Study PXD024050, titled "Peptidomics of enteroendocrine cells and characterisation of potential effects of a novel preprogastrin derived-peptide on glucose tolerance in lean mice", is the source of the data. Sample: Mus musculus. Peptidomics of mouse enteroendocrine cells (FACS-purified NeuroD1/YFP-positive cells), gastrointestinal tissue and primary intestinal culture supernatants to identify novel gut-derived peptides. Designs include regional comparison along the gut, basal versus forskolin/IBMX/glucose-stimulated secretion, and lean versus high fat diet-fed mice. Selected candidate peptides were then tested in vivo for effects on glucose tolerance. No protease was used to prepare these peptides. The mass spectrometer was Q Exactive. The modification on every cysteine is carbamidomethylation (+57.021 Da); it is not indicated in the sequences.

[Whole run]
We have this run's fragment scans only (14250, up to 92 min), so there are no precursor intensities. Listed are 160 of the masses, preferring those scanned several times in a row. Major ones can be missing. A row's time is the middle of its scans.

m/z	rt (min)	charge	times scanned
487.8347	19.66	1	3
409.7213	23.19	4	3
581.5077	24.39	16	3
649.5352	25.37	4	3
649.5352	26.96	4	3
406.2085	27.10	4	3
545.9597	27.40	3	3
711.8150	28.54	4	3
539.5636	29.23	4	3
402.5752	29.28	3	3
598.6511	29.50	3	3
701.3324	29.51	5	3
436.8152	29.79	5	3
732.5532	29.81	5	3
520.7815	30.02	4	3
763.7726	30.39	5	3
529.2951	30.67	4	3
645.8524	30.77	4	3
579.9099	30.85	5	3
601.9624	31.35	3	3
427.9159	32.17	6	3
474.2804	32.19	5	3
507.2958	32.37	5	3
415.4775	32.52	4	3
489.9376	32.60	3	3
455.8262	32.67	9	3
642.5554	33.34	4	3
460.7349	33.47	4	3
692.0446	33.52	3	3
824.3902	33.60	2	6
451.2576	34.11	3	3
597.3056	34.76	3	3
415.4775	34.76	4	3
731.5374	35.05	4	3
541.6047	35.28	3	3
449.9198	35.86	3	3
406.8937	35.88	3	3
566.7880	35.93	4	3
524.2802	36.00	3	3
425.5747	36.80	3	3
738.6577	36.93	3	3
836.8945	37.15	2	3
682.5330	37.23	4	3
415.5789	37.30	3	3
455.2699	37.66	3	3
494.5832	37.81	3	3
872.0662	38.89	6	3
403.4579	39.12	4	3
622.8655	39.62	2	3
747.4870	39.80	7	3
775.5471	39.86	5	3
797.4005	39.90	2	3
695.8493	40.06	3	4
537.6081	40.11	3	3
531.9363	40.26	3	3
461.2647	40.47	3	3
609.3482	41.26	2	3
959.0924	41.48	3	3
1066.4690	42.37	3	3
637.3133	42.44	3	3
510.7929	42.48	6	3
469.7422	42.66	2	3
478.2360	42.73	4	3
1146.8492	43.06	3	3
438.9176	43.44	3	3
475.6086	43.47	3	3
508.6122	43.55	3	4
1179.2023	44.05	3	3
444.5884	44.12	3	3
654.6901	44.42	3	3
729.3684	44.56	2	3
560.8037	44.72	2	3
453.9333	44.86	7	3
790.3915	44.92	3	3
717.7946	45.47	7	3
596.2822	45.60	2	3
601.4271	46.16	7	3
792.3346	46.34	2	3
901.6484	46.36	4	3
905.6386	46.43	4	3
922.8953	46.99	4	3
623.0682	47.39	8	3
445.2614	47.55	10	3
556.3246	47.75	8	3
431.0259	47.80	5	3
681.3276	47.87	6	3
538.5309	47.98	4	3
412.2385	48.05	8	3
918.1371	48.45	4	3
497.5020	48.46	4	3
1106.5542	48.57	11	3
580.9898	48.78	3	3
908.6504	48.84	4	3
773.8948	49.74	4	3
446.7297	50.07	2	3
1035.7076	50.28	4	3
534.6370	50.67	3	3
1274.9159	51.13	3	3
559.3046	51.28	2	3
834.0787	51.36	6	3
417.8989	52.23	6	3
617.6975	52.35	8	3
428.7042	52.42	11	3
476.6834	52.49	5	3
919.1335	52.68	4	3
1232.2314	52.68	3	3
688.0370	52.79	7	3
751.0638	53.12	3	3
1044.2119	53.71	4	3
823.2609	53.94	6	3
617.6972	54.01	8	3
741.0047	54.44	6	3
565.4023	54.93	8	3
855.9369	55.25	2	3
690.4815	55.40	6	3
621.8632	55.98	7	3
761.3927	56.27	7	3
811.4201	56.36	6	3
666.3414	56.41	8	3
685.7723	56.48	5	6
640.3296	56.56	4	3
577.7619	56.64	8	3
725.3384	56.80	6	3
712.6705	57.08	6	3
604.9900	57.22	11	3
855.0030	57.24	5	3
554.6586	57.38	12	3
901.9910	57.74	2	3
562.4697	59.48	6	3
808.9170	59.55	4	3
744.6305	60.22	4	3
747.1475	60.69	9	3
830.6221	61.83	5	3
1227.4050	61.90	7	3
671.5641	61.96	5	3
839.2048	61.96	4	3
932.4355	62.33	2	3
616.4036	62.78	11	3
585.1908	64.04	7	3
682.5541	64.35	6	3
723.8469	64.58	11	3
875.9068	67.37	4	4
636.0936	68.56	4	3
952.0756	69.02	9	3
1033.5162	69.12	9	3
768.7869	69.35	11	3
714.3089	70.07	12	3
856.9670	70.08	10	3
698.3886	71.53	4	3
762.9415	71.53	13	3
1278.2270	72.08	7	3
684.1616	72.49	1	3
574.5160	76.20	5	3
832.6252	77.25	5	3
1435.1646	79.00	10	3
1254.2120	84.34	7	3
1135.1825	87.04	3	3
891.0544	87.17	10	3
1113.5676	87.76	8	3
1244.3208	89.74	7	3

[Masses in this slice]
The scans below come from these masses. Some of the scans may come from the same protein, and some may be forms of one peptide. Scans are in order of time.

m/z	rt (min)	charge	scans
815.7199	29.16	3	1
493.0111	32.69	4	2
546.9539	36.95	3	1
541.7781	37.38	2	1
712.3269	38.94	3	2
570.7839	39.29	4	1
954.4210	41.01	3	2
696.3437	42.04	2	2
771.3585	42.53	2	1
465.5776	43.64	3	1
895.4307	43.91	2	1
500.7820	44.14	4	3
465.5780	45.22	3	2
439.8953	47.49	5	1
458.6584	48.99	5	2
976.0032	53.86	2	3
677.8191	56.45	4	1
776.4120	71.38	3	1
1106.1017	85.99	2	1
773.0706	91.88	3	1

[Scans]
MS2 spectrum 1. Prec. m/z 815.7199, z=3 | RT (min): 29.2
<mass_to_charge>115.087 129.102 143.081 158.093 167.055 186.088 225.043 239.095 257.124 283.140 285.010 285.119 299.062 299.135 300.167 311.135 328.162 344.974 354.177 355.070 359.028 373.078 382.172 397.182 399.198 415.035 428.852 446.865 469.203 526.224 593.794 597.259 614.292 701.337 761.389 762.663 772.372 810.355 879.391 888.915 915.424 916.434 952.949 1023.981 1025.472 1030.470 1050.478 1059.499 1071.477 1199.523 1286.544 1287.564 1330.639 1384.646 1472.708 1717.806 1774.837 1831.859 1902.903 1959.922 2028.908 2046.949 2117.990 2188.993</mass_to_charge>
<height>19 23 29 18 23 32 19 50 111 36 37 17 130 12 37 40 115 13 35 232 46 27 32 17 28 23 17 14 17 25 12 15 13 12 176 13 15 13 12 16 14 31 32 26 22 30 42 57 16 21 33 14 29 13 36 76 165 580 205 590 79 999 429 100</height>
Best hit: REEAQGWM[Oxidation]GQAVQGGTRTSRSH (prob. 55%); else NAAAAISQAIKNECEGDLAEAMPA (prob. 15%)
From: RING finger protein 112 (Rnf112, Q96DY5), if the peptide is right
Assignments for the leading candidate: {"int(QG-CO)": 158.093, "int(QG)": 186.088, "int(AQG)": 257.124, "b5-NH3++": 299.135, "b3-H2O+": 397.182, "b4-NH3+": 469.203, "b5-NH3+": 597.259, "b5+": 614.292, "y17++": 916.434, "b19++": 1023.981, "y16+": 1774.837, "y17+": 1831.859, "b18+": 1959.922, "b19-H2O+": 2028.908, "b19+": 2046.949}

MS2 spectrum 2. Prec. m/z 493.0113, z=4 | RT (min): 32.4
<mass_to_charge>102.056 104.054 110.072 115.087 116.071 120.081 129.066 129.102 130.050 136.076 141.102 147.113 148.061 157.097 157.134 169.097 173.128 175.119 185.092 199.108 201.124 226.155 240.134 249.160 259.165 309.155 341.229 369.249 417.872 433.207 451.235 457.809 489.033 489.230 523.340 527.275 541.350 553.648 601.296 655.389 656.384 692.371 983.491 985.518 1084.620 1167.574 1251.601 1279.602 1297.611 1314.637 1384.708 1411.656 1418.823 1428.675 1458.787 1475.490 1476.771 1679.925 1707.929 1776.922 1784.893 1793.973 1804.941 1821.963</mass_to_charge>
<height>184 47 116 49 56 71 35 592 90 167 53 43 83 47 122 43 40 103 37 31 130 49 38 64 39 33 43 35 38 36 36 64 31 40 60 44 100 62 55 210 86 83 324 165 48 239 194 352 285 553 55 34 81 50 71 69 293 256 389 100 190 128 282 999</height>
Best hit: AIRVTNPNARLRSEENE (prob. 90%)
From: Large ribosomal subunit protein eL32 (Rpl32, P62911)
Assignments: {"imm E": 102.056, "y1-H2O+": 130.050, "y1+": 148.061, "a2+": 157.134, "int(VT-CO)": 173.128, "int(VT)": 201.124, "b3+": 341.229, "b5-H2O+": 523.340, "b5+": 541.350, "b6+": 655.389, "y11-NH3+": 1297.611, "y11+": 1314.637, "y12-NH3+": 1411.656, "y12+": 1428.675, "a15+": 1679.925, "b15+": 1707.929, "y15+": 1784.893, "a16+": 1793.973, "b16-NH3+": 1804.941, "b16+": 1821.963}

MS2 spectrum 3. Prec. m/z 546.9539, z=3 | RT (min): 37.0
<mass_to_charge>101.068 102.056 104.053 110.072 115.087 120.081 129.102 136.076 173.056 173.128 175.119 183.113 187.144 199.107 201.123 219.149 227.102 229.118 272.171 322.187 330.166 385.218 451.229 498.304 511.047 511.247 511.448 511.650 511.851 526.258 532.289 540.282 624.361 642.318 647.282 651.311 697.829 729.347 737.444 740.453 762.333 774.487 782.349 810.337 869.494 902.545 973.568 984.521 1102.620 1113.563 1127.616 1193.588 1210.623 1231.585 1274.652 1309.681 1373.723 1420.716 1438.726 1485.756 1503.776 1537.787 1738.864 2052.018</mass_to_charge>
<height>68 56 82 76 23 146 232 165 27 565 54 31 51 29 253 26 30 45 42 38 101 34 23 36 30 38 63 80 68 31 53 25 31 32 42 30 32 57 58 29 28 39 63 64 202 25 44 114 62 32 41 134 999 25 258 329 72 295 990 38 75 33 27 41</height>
Best hit: TVEVPEDEVVRNPR (prob. 99%)
From: Protein LYRIC (Mtdh, Q80WJ7)
Assignments: {"imm E": 102.056, "a2+": 173.128, "y1+": 175.119, "b2-H2O+": 183.113, "int(PE-CO)": 199.107, "b2+": 201.123, "int(PE)": 227.102, "int(VE)": 229.118, "y2+": 272.171, "b3+": 330.166, "y5-NH3+": 624.361, "y6+": 740.453, "y7+": 869.494, "y8+": 984.521, "y9+": 1113.563, "y10-NH3+": 1193.588, "y10+": 1210.623, "y11+": 1309.681, "y12-H2O+": 1420.716, "y12+": 1438.726, "y13+": 1537.787}

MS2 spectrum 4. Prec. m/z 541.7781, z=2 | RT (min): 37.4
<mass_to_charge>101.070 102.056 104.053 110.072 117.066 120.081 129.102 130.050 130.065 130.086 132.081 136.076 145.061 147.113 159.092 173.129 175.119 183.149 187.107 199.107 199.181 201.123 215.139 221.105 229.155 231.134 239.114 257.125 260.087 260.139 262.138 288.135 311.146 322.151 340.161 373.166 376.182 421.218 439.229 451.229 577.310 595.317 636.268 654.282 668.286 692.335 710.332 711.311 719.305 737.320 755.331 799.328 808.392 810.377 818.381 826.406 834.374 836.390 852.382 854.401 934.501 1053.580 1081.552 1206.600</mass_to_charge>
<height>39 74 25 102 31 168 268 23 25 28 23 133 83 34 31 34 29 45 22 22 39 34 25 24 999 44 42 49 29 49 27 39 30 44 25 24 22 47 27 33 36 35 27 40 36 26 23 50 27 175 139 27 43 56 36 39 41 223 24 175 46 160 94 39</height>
Best hit: SGDGVTHTVPI (prob. 98%)
From: Actin, cytoplasmic 1 (Actb, P60710) (or a close relative)
Assignments: {"imm H": 110.072, "a2+": 117.066, "b2+": 145.061, "int(VT-CO)": 173.129, "int(VT)": 201.123, "int(TH-H2O)": 221.105, "y2+": 229.155, "int(TH)": 239.114, "b3+": 260.087, "int(THT-H2O)": 322.151, "int(THT)": 340.161, "int(VTHT)": 439.229, "b7-H2O+": 636.268, "b7+": 654.282, "b8-H2O+": 737.320, "b8+": 755.331, "a9+": 826.406, "b9-H2O+": 836.390, "b9+": 854.401}

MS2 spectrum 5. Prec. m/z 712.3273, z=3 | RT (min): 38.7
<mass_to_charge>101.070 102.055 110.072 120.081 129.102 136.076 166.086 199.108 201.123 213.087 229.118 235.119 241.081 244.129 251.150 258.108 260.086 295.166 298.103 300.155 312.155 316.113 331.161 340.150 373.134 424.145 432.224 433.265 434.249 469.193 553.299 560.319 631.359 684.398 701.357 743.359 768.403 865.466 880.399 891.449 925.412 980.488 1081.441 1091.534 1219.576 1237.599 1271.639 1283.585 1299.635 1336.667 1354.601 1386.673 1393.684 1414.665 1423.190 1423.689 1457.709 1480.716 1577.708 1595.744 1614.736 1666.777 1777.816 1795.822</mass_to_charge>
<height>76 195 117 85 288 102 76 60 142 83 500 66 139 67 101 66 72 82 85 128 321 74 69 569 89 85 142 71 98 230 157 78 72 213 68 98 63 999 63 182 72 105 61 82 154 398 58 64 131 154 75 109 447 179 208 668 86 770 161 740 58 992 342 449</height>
Best hit: [Gln->pyro-Glu]-QEVEADSGVEQDPHAKHLY (prob. 99%)
From: Thioredoxin domain-containing protein 5 (Txndc5, Q91W90)
Assignments: {"imm Q": 101.070, "imm E": 102.055, "imm H": 110.072, "imm Y": 136.076, "int(EV-CO)": 201.123, "a2+": 213.087, "int(EV)": 229.118, "int(PH)": 235.119, "b2+": 241.081, "int(SGV)": 244.129, "int(HL)": 251.150, "int(EQ)": 258.108, "int(DSG)": 260.086, "y2+": 295.166, "int(EAD-H2O)": 298.103, "int(VEA)": 300.155, "a3+": 312.155, "int(EAD)": 316.113, "b3+": 340.150, "int(EQD)": 373.134, "y3+": 432.224, "int(PHAK)": 434.249, "b4+": 469.193, "y4+": 560.319, "y5+": 631.359, "int(PHAKHL)": 684.398, "y7+": 865.466, "y8+": 980.488, "y9-NH3+": 1091.534, "y10-H2O+": 1219.576, "y10+": 1237.599, "y11+": 1336.667, "y12+": 1393.684, "y13+": 1480.716, "y14+": 1595.744, "y15+": 1666.777, "y16-H2O+": 1777.816, "y16+": 1795.822}

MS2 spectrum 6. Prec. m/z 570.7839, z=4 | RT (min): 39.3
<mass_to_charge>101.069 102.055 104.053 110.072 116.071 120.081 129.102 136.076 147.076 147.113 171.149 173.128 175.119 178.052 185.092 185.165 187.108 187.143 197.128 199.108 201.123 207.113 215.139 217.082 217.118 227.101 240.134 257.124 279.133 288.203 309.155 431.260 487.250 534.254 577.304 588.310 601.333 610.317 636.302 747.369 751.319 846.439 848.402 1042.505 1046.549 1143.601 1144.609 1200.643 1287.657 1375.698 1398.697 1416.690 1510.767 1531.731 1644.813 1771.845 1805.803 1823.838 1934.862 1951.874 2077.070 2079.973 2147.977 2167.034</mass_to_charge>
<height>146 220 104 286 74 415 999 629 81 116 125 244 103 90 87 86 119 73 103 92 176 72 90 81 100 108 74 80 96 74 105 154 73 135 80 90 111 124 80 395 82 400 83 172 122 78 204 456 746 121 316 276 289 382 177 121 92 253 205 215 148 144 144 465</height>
Best hit: ISKQEYDESGPSIVHRKCF (prob. 99%)
From: Actin, cytoplasmic 1 (Actb, P60710) (or a close relative)
Assignments: {"imm Q": 101.069, "imm E": 102.055, "imm H": 110.072, "imm F": 120.081, "imm Y": 136.076, "a2+": 173.128, "int(PS)": 185.092, "b2+": 201.123, "int(ES)": 217.082, "y4+": 610.317, "y5+": 747.369, "y6+": 846.439, "y8+": 1046.549, "y9+": 1143.601, "y10+": 1200.643, "y11+": 1287.657, "y12-H2O+": 1398.697, "y12+": 1416.690, "y13+": 1531.731, "y15-H2O+": 1805.803, "y15+": 1823.838, "y16-NH3+": 1934.862, "y16+": 1951.874, "y17+": 2079.973, "y18+": 2167.034}

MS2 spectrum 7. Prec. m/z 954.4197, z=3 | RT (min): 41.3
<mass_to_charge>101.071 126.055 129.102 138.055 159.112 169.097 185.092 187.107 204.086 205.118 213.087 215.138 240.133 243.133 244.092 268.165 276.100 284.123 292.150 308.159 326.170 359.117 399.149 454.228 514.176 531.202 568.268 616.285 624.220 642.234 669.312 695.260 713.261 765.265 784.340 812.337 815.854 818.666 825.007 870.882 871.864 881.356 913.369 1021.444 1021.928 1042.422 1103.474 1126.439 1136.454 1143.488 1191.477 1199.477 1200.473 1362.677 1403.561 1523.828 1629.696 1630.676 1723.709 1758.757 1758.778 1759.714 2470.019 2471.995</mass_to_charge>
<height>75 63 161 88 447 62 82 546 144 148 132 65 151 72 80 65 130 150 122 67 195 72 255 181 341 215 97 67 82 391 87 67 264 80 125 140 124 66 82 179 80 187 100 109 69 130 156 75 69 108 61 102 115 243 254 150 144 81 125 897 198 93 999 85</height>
Best hit: ISYFGCMAQMFFFAGFATSECYLI (prob. 60%)
From: Olfactory receptor (Or5au1, B2RVX8), if the peptide is right
Assignments: {"imm Q": 101.071, "b5+": 568.268, "y6+": 784.340, "b13+": 1630.676, "b15+": 1758.757}

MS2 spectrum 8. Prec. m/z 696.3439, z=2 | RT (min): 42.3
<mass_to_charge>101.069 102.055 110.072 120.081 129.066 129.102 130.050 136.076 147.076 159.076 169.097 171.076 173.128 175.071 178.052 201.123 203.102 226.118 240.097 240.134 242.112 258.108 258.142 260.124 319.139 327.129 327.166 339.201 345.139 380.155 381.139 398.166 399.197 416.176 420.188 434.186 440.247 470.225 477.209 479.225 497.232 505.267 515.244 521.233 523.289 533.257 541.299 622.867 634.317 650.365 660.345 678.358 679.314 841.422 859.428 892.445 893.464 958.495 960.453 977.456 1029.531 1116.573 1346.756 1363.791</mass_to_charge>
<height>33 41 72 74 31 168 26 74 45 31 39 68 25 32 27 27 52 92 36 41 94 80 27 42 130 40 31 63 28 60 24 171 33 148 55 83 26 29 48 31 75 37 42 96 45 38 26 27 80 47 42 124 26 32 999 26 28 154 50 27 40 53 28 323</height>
Best hit: SSTSAVPQITTHY (prob. 99%)
From: Electron transfer flavoprotein-ubiquinone oxidoreductase, mitochondrial (Etfdh, Q921G7)
Assignments: {"imm Q": 101.069, "imm H": 110.072, "imm Y": 136.076, "a2+": 147.076, "int(SA)": 159.076, "b2+": 175.071, "int(TT)": 203.102, "int(PQ)": 226.118, "int(SAV-H2O)": 240.134, "int(TSA-H2O)": 242.112, "b3-H2O+": 258.108, "int(SAV)": 258.142, "int(TSA)": 260.124, "y2+": 319.139, "int(PQI)": 339.201, "b4-H2O+": 345.139, "b5-H2O+": 416.176, "y3+": 420.188, "b5+": 434.186, "int(PQIT)": 440.247, "b6-H2O+": 515.244, "y4+": 521.233, "b6+": 533.257, "int(PQITT)": 541.299, "y5+": 634.317, "int(PQITTH)": 678.358, "y7-H2O+": 841.422, "y7+": 859.428, "y8+": 958.495, "y9+": 1029.531, "y10+": 1116.573}

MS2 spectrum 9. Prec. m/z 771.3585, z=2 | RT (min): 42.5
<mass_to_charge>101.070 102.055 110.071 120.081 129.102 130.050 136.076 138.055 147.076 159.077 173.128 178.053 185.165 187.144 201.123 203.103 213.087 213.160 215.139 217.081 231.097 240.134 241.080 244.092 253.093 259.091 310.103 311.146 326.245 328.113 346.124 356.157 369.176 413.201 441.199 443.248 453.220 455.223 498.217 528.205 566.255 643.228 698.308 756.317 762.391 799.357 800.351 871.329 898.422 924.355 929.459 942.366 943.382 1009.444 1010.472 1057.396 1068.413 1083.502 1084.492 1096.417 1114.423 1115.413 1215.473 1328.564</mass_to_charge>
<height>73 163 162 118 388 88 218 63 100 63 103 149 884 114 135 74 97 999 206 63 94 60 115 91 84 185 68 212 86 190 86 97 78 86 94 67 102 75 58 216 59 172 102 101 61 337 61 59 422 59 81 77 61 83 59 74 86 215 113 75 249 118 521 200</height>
Best hit: EESLGQVTDQVEAH (prob. 99%)
From: Caldesmon 1 (Cald1, E9QA15)
Assignments: {"imm Q": 101.070, "a1+": 102.055, "imm H": 110.071, "a2+": 231.097, "b2-H2O+": 241.080, "b2+": 259.091, "b3-H2O+": 328.113, "b3+": 346.124, "y3+": 356.157, "b4-H2O+": 441.199, "y4+": 455.223, "b5-H2O+": 498.217, "y5-NH3+": 566.255, "y6+": 698.308, "y7+": 799.357, "y8+": 898.422, "y10+": 1083.502}

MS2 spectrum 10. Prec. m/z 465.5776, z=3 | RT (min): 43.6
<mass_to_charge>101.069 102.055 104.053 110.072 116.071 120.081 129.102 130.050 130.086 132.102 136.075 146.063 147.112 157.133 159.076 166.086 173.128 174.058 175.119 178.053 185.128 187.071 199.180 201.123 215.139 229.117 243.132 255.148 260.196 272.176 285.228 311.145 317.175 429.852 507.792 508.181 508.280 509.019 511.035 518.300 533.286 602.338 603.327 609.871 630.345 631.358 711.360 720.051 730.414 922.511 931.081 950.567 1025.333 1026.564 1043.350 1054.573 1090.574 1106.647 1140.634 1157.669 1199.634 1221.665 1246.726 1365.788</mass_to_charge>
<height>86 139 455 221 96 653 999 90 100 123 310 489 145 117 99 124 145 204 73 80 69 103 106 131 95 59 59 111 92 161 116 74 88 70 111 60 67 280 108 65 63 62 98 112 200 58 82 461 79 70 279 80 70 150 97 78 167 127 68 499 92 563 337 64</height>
Best hit: [Acetyl]-MDAIKKKM[Oxidation]QML (prob. 55%); else [Acetyl]-MDAIKKKMQM[Oxidation]L (prob. 35%)
From: Tropomyosin beta chain (Tpm2, P58774) (or a close relative)
Assignments for the leading candidate: {"imm Q": 101.069, "imm M": 104.053, "y1+": 132.102, "a1+": 146.063, "b1+": 174.058, "y8++": 518.300, "y10-H2O++": 602.338, "y7+": 922.511, "y9+": 1106.647, "y10-CH4SO+": 1157.669, "y10+": 1221.665}

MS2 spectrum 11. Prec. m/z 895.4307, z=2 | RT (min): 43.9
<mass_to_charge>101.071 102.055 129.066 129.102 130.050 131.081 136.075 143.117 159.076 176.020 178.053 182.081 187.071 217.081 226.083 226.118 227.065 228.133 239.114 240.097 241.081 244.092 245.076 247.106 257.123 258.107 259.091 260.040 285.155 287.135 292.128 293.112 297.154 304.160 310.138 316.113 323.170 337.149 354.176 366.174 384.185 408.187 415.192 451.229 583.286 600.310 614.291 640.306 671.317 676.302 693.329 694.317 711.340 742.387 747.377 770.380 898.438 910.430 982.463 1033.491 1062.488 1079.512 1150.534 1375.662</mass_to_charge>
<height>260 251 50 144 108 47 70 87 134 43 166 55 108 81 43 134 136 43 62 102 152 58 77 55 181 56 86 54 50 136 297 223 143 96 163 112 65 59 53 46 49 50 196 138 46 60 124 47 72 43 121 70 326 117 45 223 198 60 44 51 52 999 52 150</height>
Best hit: SAQQPQAPPQQYGVQY (prob. 99%)
From: TFG protein (Tfg, Q9Z1A1)
Assignments: {"imm Q": 101.071, "a2+": 131.081, "imm Y": 136.075, "b2+": 159.076, "y1+": 182.081, "int(GVQ)": 285.155, "b3+": 287.135, "y2-H2O+": 292.128, "y2-NH3+": 293.112, "int(PQA)": 297.154, "y2+": 310.138, "int(PPQ)": 323.170, "int(QQP)": 354.176, "b4+": 415.192, "int(PPQQ)": 451.229, "int(PPQQY)": 614.291, "b6+": 640.306, "int(PPQQYG)": 671.317, "b7-H2O+": 693.329, "b7-NH3+": 694.317, "b7+": 711.340, "y8+": 982.463, "y9-NH3+": 1062.488, "y9+": 1079.512, "y12+": 1375.662}

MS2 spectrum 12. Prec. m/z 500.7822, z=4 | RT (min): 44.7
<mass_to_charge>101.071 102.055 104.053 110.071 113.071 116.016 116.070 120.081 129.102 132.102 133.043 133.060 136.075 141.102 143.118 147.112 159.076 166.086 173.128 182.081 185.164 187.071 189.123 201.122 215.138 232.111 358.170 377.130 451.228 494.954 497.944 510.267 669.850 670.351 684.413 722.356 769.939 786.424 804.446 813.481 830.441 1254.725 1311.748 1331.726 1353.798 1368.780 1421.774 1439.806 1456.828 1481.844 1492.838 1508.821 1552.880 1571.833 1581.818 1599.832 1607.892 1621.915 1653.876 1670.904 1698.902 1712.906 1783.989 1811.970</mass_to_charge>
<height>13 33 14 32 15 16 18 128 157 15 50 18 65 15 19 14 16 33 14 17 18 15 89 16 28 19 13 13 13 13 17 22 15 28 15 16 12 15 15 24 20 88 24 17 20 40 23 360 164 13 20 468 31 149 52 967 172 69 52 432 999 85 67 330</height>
Best hit: SRRAEEKIKGVGGACVLVA (prob. 90%)
From: Large ribosomal subunit protein uL15 (Rpl27a, P14115)
Assignments: {"imm E": 102.055, "imm C(cam)": 133.043, "y2+": 189.123, "b11+": 1254.725, "b12+": 1311.748, "b14+": 1439.806, "a15+": 1571.833, "b15-H2O+": 1581.818, "b15+": 1599.832, "a16+": 1670.904, "b16+": 1698.902, "a17+": 1783.989, "b17+": 1811.970}

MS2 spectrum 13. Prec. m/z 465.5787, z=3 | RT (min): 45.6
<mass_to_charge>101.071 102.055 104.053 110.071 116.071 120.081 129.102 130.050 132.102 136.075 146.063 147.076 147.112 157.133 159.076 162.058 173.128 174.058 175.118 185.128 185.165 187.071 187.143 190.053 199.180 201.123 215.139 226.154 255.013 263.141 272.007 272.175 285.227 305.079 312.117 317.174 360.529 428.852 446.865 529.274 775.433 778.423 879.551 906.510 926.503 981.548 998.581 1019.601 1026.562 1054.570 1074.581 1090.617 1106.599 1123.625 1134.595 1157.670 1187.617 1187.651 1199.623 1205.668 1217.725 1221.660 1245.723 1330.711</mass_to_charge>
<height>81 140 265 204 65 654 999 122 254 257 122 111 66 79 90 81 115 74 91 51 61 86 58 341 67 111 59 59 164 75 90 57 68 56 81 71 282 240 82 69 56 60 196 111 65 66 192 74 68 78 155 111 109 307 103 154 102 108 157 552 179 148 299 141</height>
Best hit: [Acetyl]-M[Oxidation]DAIKKKMQML (prob. 99%)
From: Tropomyosin beta chain (Tpm2, P58774) (or a close relative)
Assignments: {"imm Q": 101.071, "imm M": 104.053, "y1+": 132.102, "a1+": 162.058, "b1+": 190.053, "y2+": 263.141, "b2+": 305.079, "b3-CH4SO+": 312.117, "y6+": 778.423, "y7+": 906.510, "y8+": 1019.601, "y10-H2O+": 1187.651, "b10-CH4SO+": 1199.623, "y10+": 1205.668}

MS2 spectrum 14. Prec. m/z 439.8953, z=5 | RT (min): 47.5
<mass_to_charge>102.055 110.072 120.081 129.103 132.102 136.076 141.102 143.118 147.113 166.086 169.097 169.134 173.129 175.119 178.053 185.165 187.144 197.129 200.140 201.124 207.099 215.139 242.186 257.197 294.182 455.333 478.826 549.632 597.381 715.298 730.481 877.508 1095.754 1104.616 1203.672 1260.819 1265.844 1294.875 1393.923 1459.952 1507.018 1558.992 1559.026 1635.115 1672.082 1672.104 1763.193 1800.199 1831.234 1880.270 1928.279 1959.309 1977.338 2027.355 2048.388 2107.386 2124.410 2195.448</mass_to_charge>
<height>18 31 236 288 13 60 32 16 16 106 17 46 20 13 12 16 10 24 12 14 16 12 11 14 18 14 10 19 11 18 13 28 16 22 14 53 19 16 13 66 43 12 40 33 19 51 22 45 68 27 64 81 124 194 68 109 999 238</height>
Best hit: APVKKLVAKGGKKKKQVLKF (prob. 99%)
From: Large ribosomal subunit protein eL22 (Rpl22, P67984)
Assignments: {"imm F": 120.081, "a2+": 141.102, "y1+": 166.086, "b2+": 169.097, "int(PV-CO)": 169.134, "int(PV)": 197.129, "int(AK)": 200.140, "int(KL)": 242.186, "int(KK)": 257.197, "y2+": 294.182, "y13++": 730.481, "y11+": 1260.819, "y13+": 1459.952, "y14+": 1559.026, "y15+": 1672.104, "y16+": 1800.199, "y17+": 1928.279, "y18+": 2027.355, "y19-NH3+": 2107.386, "y19+": 2124.410, "prec+": 2195.448}

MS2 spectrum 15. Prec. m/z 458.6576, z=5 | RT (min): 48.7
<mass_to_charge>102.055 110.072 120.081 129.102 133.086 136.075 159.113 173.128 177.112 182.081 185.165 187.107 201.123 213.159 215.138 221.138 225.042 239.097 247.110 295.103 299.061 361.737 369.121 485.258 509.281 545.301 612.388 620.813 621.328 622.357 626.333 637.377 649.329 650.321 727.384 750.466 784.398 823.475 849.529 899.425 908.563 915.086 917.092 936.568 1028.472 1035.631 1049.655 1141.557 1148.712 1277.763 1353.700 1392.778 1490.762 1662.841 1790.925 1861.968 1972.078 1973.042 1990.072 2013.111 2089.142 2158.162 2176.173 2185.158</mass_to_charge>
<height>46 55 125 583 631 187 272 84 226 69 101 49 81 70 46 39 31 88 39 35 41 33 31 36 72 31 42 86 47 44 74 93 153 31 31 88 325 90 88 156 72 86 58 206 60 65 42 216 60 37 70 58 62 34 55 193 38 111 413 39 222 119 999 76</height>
Best hit: LSVKAKTAHIVLEDGTKMKGY (prob. 99%)
From: Carbamoyl-phosphate synthase [ammonia], mitochondrial (Cps1, Q8C196)
Assignments: {"imm E": 102.055, "imm H": 110.072, "imm Y": 136.075, "int(SV-CO)": 159.113, "a2+": 173.128, "y1+": 182.081, "int(IV-CO)": 185.165, "int(SV)": 187.107, "b2+": 201.123, "int(IV)": 213.159, "y11++": 620.813, "y17+++": 621.328, "y5+": 626.333, "y6+": 727.384, "y7+": 784.398, "b16-H2O++": 823.475, "y8+": 899.425, "a9+": 908.563, "b9+": 936.568, "y9+": 1028.472, "b10+": 1049.655, "y10+": 1141.557, "b11+": 1148.712, "y12+": 1353.700, "y13+": 1490.762, "y15+": 1662.841, "y16+": 1790.925, "y17+": 1861.968, "y18-H2O+": 1972.078, "y18-NH3+": 1973.042, "y18+": 1990.072, "y19+": 2089.142, "y20-H2O+": 2158.162, "y20+": 2176.173}

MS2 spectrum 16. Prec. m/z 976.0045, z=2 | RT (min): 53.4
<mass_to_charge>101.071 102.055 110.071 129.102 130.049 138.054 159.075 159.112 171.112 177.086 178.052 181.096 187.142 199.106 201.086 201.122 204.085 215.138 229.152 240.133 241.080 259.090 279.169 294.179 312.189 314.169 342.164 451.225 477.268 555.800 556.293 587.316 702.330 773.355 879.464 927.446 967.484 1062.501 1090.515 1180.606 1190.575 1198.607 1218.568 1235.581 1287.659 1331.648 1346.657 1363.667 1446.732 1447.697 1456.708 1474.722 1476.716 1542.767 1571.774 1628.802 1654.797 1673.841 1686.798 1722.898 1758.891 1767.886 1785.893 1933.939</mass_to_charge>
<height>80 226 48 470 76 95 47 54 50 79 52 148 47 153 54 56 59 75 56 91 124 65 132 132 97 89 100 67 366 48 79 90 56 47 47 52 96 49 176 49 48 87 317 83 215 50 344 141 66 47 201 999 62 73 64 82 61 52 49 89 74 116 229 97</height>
Best hit: [Acetyl]-ADIQTERAYQKQPTIF (prob. 99%)
From: Small ribosomal subunit protein uS17 (Rps11, P62281)
Assignments: {"imm Q": 101.071, "imm E": 102.055, "int(PT-CO)": 171.112, "int(PT-H2O)": 181.096, "int(TI-CO)": 187.142, "int(PT)": 199.106, "a2+": 201.086, "int(TI)": 215.138, "y2+": 279.169, "int(PTI-H2O)": 294.179, "int(PTI)": 312.189, "a3+": 314.169, "b3+": 342.164, "y4+": 477.268, "y5-H2O+": 587.316, "b8+": 927.446, "prec-NH3++": 967.484, "b9+": 1090.515, "a10+": 1190.575, "b10+": 1218.568, "b11+": 1346.657, "a12+": 1446.732, "b12-H2O+": 1456.708, "b12+": 1474.722, "b13+": 1571.774, "b14-H2O+": 1654.797, "y14+": 1722.898, "b15-H2O+": 1767.886, "b15+": 1785.893}

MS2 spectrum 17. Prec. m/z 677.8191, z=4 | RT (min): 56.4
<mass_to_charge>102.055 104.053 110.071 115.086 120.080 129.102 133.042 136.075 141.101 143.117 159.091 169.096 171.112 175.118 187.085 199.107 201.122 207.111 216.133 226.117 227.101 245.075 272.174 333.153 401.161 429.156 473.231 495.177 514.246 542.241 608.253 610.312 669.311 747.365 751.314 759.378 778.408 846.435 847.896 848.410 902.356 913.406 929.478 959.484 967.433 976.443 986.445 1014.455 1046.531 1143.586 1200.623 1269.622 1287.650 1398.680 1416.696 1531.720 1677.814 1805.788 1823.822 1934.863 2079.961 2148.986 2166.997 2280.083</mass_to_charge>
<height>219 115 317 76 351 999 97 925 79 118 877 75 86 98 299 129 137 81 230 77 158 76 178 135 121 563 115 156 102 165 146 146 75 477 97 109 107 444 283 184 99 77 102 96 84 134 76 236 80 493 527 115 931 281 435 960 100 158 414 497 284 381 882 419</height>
Compared with scan 6, this peptide measures about 428.14 Da heavier. Shared peaks include that scan's y6+, y10+, y11+, y12+, y13+, y15+, y17+ and y18+.
Best hit: [Gln->pyro-Glu]-QMWISKQEYDESGPSIVHRKCF (prob. 99%)
From: Actin, cytoplasmic 1 (Actb, P60710) (or a close relative)
Assignments: {"imm E": 102.055, "imm M": 104.053, "imm H": 110.071, "imm F": 120.080, "imm C(cam)": 133.042, "imm Y": 136.075, "imm W": 159.091, "int(IS)": 201.122, "int(SK)": 216.133, "int(DE)": 245.075, "a3+": 401.161, "b3+": 429.156, "int(SKQE)": 473.231, "a4+": 514.246, "b4+": 542.241, "y4+": 610.312, "y5+": 747.365, "y6+": 846.435, "y14++": 847.896, "y16-H2O++": 967.433, "y16++": 976.443, "b8+": 1014.455, "y10+": 1200.623, "y11+": 1287.650, "y12-H2O+": 1398.680, "y12+": 1416.696, "y13+": 1531.720, "y15+": 1823.822, "y16-NH3+": 1934.863, "y17+": 2079.961, "y18-H2O+": 2148.986, "y18+": 2166.997, "y19+": 2280.083}

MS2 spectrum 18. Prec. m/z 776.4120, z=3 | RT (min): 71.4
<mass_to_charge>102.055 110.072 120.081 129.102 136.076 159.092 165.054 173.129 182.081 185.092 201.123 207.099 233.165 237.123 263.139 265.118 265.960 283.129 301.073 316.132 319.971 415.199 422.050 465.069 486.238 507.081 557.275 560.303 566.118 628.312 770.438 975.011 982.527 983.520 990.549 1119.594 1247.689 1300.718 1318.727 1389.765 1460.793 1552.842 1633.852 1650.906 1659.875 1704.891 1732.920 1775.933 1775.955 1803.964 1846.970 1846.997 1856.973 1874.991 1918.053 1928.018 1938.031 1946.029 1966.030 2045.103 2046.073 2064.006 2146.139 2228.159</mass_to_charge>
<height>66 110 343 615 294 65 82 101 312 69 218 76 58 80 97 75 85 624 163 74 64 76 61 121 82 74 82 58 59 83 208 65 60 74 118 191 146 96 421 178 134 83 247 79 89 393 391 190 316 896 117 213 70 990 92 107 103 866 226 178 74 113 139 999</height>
Best hit: [Acetyl]-AKFIRNFAEKAPSMVAAAVTY (prob. 99%)
From: ATP synthase F(0) complex subunit g, mitochondrial (Atp5mg, Q9CPQ8)
Assignments: {"imm E": 102.055, "imm F": 120.081, "imm Y": 136.076, "int(VT-CO)": 173.129, "y1+": 182.081, "int(PS)": 185.092, "int(VT)": 201.123, "y2-H2O+": 265.118, "y2+": 283.129, "int(PSM)": 316.132, "int(PSMV)": 415.199, "int(PSMVA)": 486.238, "int(PSMVAA)": 557.275, "b9++": 560.303, "b8+": 990.549, "b9+": 1119.594, "b10+": 1247.689, "b11-H2O+": 1300.718, "b11+": 1318.727, "b14+": 1633.852, "b15+": 1732.920, "a16+": 1775.955, "b16+": 1803.964, "a17+": 1846.997, "b17-H2O+": 1856.973, "b17+": 1874.991, "b18-H2O+": 1928.018, "b18+": 1946.029, "b19+": 2045.103, "b20+": 2146.139}

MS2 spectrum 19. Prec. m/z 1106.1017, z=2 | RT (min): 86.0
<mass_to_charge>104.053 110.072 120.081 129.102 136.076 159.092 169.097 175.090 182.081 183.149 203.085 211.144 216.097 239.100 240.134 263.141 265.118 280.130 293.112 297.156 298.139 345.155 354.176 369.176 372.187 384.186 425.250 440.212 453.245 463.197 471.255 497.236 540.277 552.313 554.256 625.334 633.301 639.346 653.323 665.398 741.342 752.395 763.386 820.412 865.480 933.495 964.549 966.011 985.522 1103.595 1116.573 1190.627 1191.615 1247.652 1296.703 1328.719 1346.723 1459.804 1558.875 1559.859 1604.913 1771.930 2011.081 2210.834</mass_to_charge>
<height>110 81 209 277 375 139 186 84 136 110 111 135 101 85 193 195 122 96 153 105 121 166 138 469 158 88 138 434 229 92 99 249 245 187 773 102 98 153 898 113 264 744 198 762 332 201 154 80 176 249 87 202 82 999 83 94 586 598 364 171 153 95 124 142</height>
Best hit: [Acetyl]-ASPAAGGVVIVGSGLIGRSWAML (prob. 99%)
From: Lambda-crystallin homolog (Cryl1, Q99KP3)
Assignments: {"imm M": 104.053, "imm W": 159.092, "int(PA)": 169.097, "int(AM-CO)": 175.090, "int(AM)": 203.085, "int(PAA)": 240.134, "y2+": 263.141, "b3-H2O+": 280.130, "int(PAAG)": 297.156, "b3+": 298.139, "int(SWA)": 345.155, "int(PAAGG)": 354.176, "b4+": 369.176, "b5+": 440.212, "int(PAAGGV)": 453.245, "b6+": 497.236, "b7+": 554.256, "b8+": 653.323, "b9+": 752.395, "y6+": 763.386, "y7+": 820.412, "b10+": 865.480, "y8+": 933.495, "b11+": 964.549, "y10+": 1103.595, "y11+": 1190.627, "y12+": 1247.652, "y13-H2O+": 1328.719, "y13+": 1346.723, "y14+": 1459.804, "y15+": 1558.875, "b18+": 1604.913}

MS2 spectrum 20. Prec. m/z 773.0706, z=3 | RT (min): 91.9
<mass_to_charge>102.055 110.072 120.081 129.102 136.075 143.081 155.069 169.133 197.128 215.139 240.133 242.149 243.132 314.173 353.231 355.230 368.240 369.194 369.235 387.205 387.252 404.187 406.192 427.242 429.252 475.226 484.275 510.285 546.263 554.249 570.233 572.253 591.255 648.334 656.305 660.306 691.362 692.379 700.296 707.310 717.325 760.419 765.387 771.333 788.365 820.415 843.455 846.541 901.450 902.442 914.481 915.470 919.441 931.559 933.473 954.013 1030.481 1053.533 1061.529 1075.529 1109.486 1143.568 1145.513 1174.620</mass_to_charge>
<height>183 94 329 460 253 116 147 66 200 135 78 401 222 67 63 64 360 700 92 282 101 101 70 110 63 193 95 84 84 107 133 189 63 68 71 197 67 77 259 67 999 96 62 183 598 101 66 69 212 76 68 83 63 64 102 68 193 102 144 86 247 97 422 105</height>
Best hit: AAVLEYLTAEILELAGNAARDN (prob. 99%)
From: Histone H2A type 1-B (H2ac4, C0HKE1) (or a close relative)
Assignments: {"imm E": 102.055, "imm Y": 136.075, "b2+": 143.081, "int(LT-H2O)": 197.128, "int(LT)": 215.139, "b3+": 242.149, "int(LE)": 243.132, "int(AEI)": 314.173, "b4+": 355.230, "y3+": 404.187, "y4+": 475.226, "b5+": 484.275, "y5+": 546.263, "y6+": 660.306, "y7-NH3+": 700.296, "y7+": 717.325, "b7+": 760.419, "y8-NH3+": 771.333, "y8+": 788.365, "b8-H2O+": 843.455, "y9+": 901.450, "b9-H2O+": 914.481, "y10+": 1030.481, "y11+": 1143.568, "b11+": 1174.620}

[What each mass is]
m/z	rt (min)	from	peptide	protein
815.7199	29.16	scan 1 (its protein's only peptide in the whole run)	REEAQGWM[Oxidation]GQAVQGGTRTSRSH (uncertain)	Rnf112, if the peptide is right (rests on one peptide)
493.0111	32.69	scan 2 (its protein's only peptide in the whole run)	AIRVTNPNARLRSEENE	Rpl32 (rests on one peptide)
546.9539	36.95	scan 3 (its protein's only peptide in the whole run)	TVEVPEDEVVRNPR	Mtdh (rests on one peptide)
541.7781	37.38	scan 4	SGDGVTHTVPI	Actb (or a close relative)
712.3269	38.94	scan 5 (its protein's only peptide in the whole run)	[Gln->pyro-Glu]-QEVEADSGVEQDPHAKHLY	Txndc5 (rests on one peptide)
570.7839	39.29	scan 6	ISKQEYDESGPSIVHRKCF	Actb (or a close relative)
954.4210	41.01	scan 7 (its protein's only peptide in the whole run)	ISYFGCMAQMFFFAGFATSECYLI (uncertain)	Or5au1, if the peptide is right (rests on one peptide)
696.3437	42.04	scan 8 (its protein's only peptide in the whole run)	SSTSAVPQITTHY	Etfdh (rests on one peptide)
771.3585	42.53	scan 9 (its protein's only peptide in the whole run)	EESLGQVTDQVEAH	Cald1 (rests on one peptide)
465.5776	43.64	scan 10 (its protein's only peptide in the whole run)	[Acetyl]-MDAIKKKM[Oxidation]QML (site uncertain)	Tpm2 (or a close relative) (rests on one peptide)
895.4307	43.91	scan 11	SAQQPQAPPQQYGVQY	Tfg
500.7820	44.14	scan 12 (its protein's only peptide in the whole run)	SRRAEEKIKGVGGACVLVA	Rpl27a (rests on one peptide)
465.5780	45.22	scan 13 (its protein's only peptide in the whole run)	[Acetyl]-M[Oxidation]DAIKKKMQML	Tpm2 (or a close relative) (rests on one peptide)
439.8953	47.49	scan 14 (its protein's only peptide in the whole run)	APVKKLVAKGGKKKKQVLKF	Rpl22 (rests on one peptide)
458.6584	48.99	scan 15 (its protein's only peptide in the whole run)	LSVKAKTAHIVLEDGTKMKGY	Cps1 (rests on one peptide)
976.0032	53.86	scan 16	[Acetyl]-ADIQTERAYQKQPTIF	Rps11
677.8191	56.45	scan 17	[Gln->pyro-Glu]-QMWISKQEYDESGPSIVHRKCF	Actb (or a close relative)
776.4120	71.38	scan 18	[Acetyl]-AKFIRNFAEKAPSMVAAAVTY	Atp5mg
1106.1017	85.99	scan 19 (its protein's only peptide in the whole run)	[Acetyl]-ASPAAGGVVIVGSGLIGRSWAML	Cryl1 (rests on one peptide)
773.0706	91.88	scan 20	AAVLEYLTAEILELAGNAARDN	H2ac4 (or a close relative)

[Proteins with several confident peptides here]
- Scans 4, 6 and 17: 3 peptides of Actin, cytoplasmic 1 (Actb, P60710). These scans cover residues 155-165 and 354-375 of its 375 residues. Each could also come from a close relative.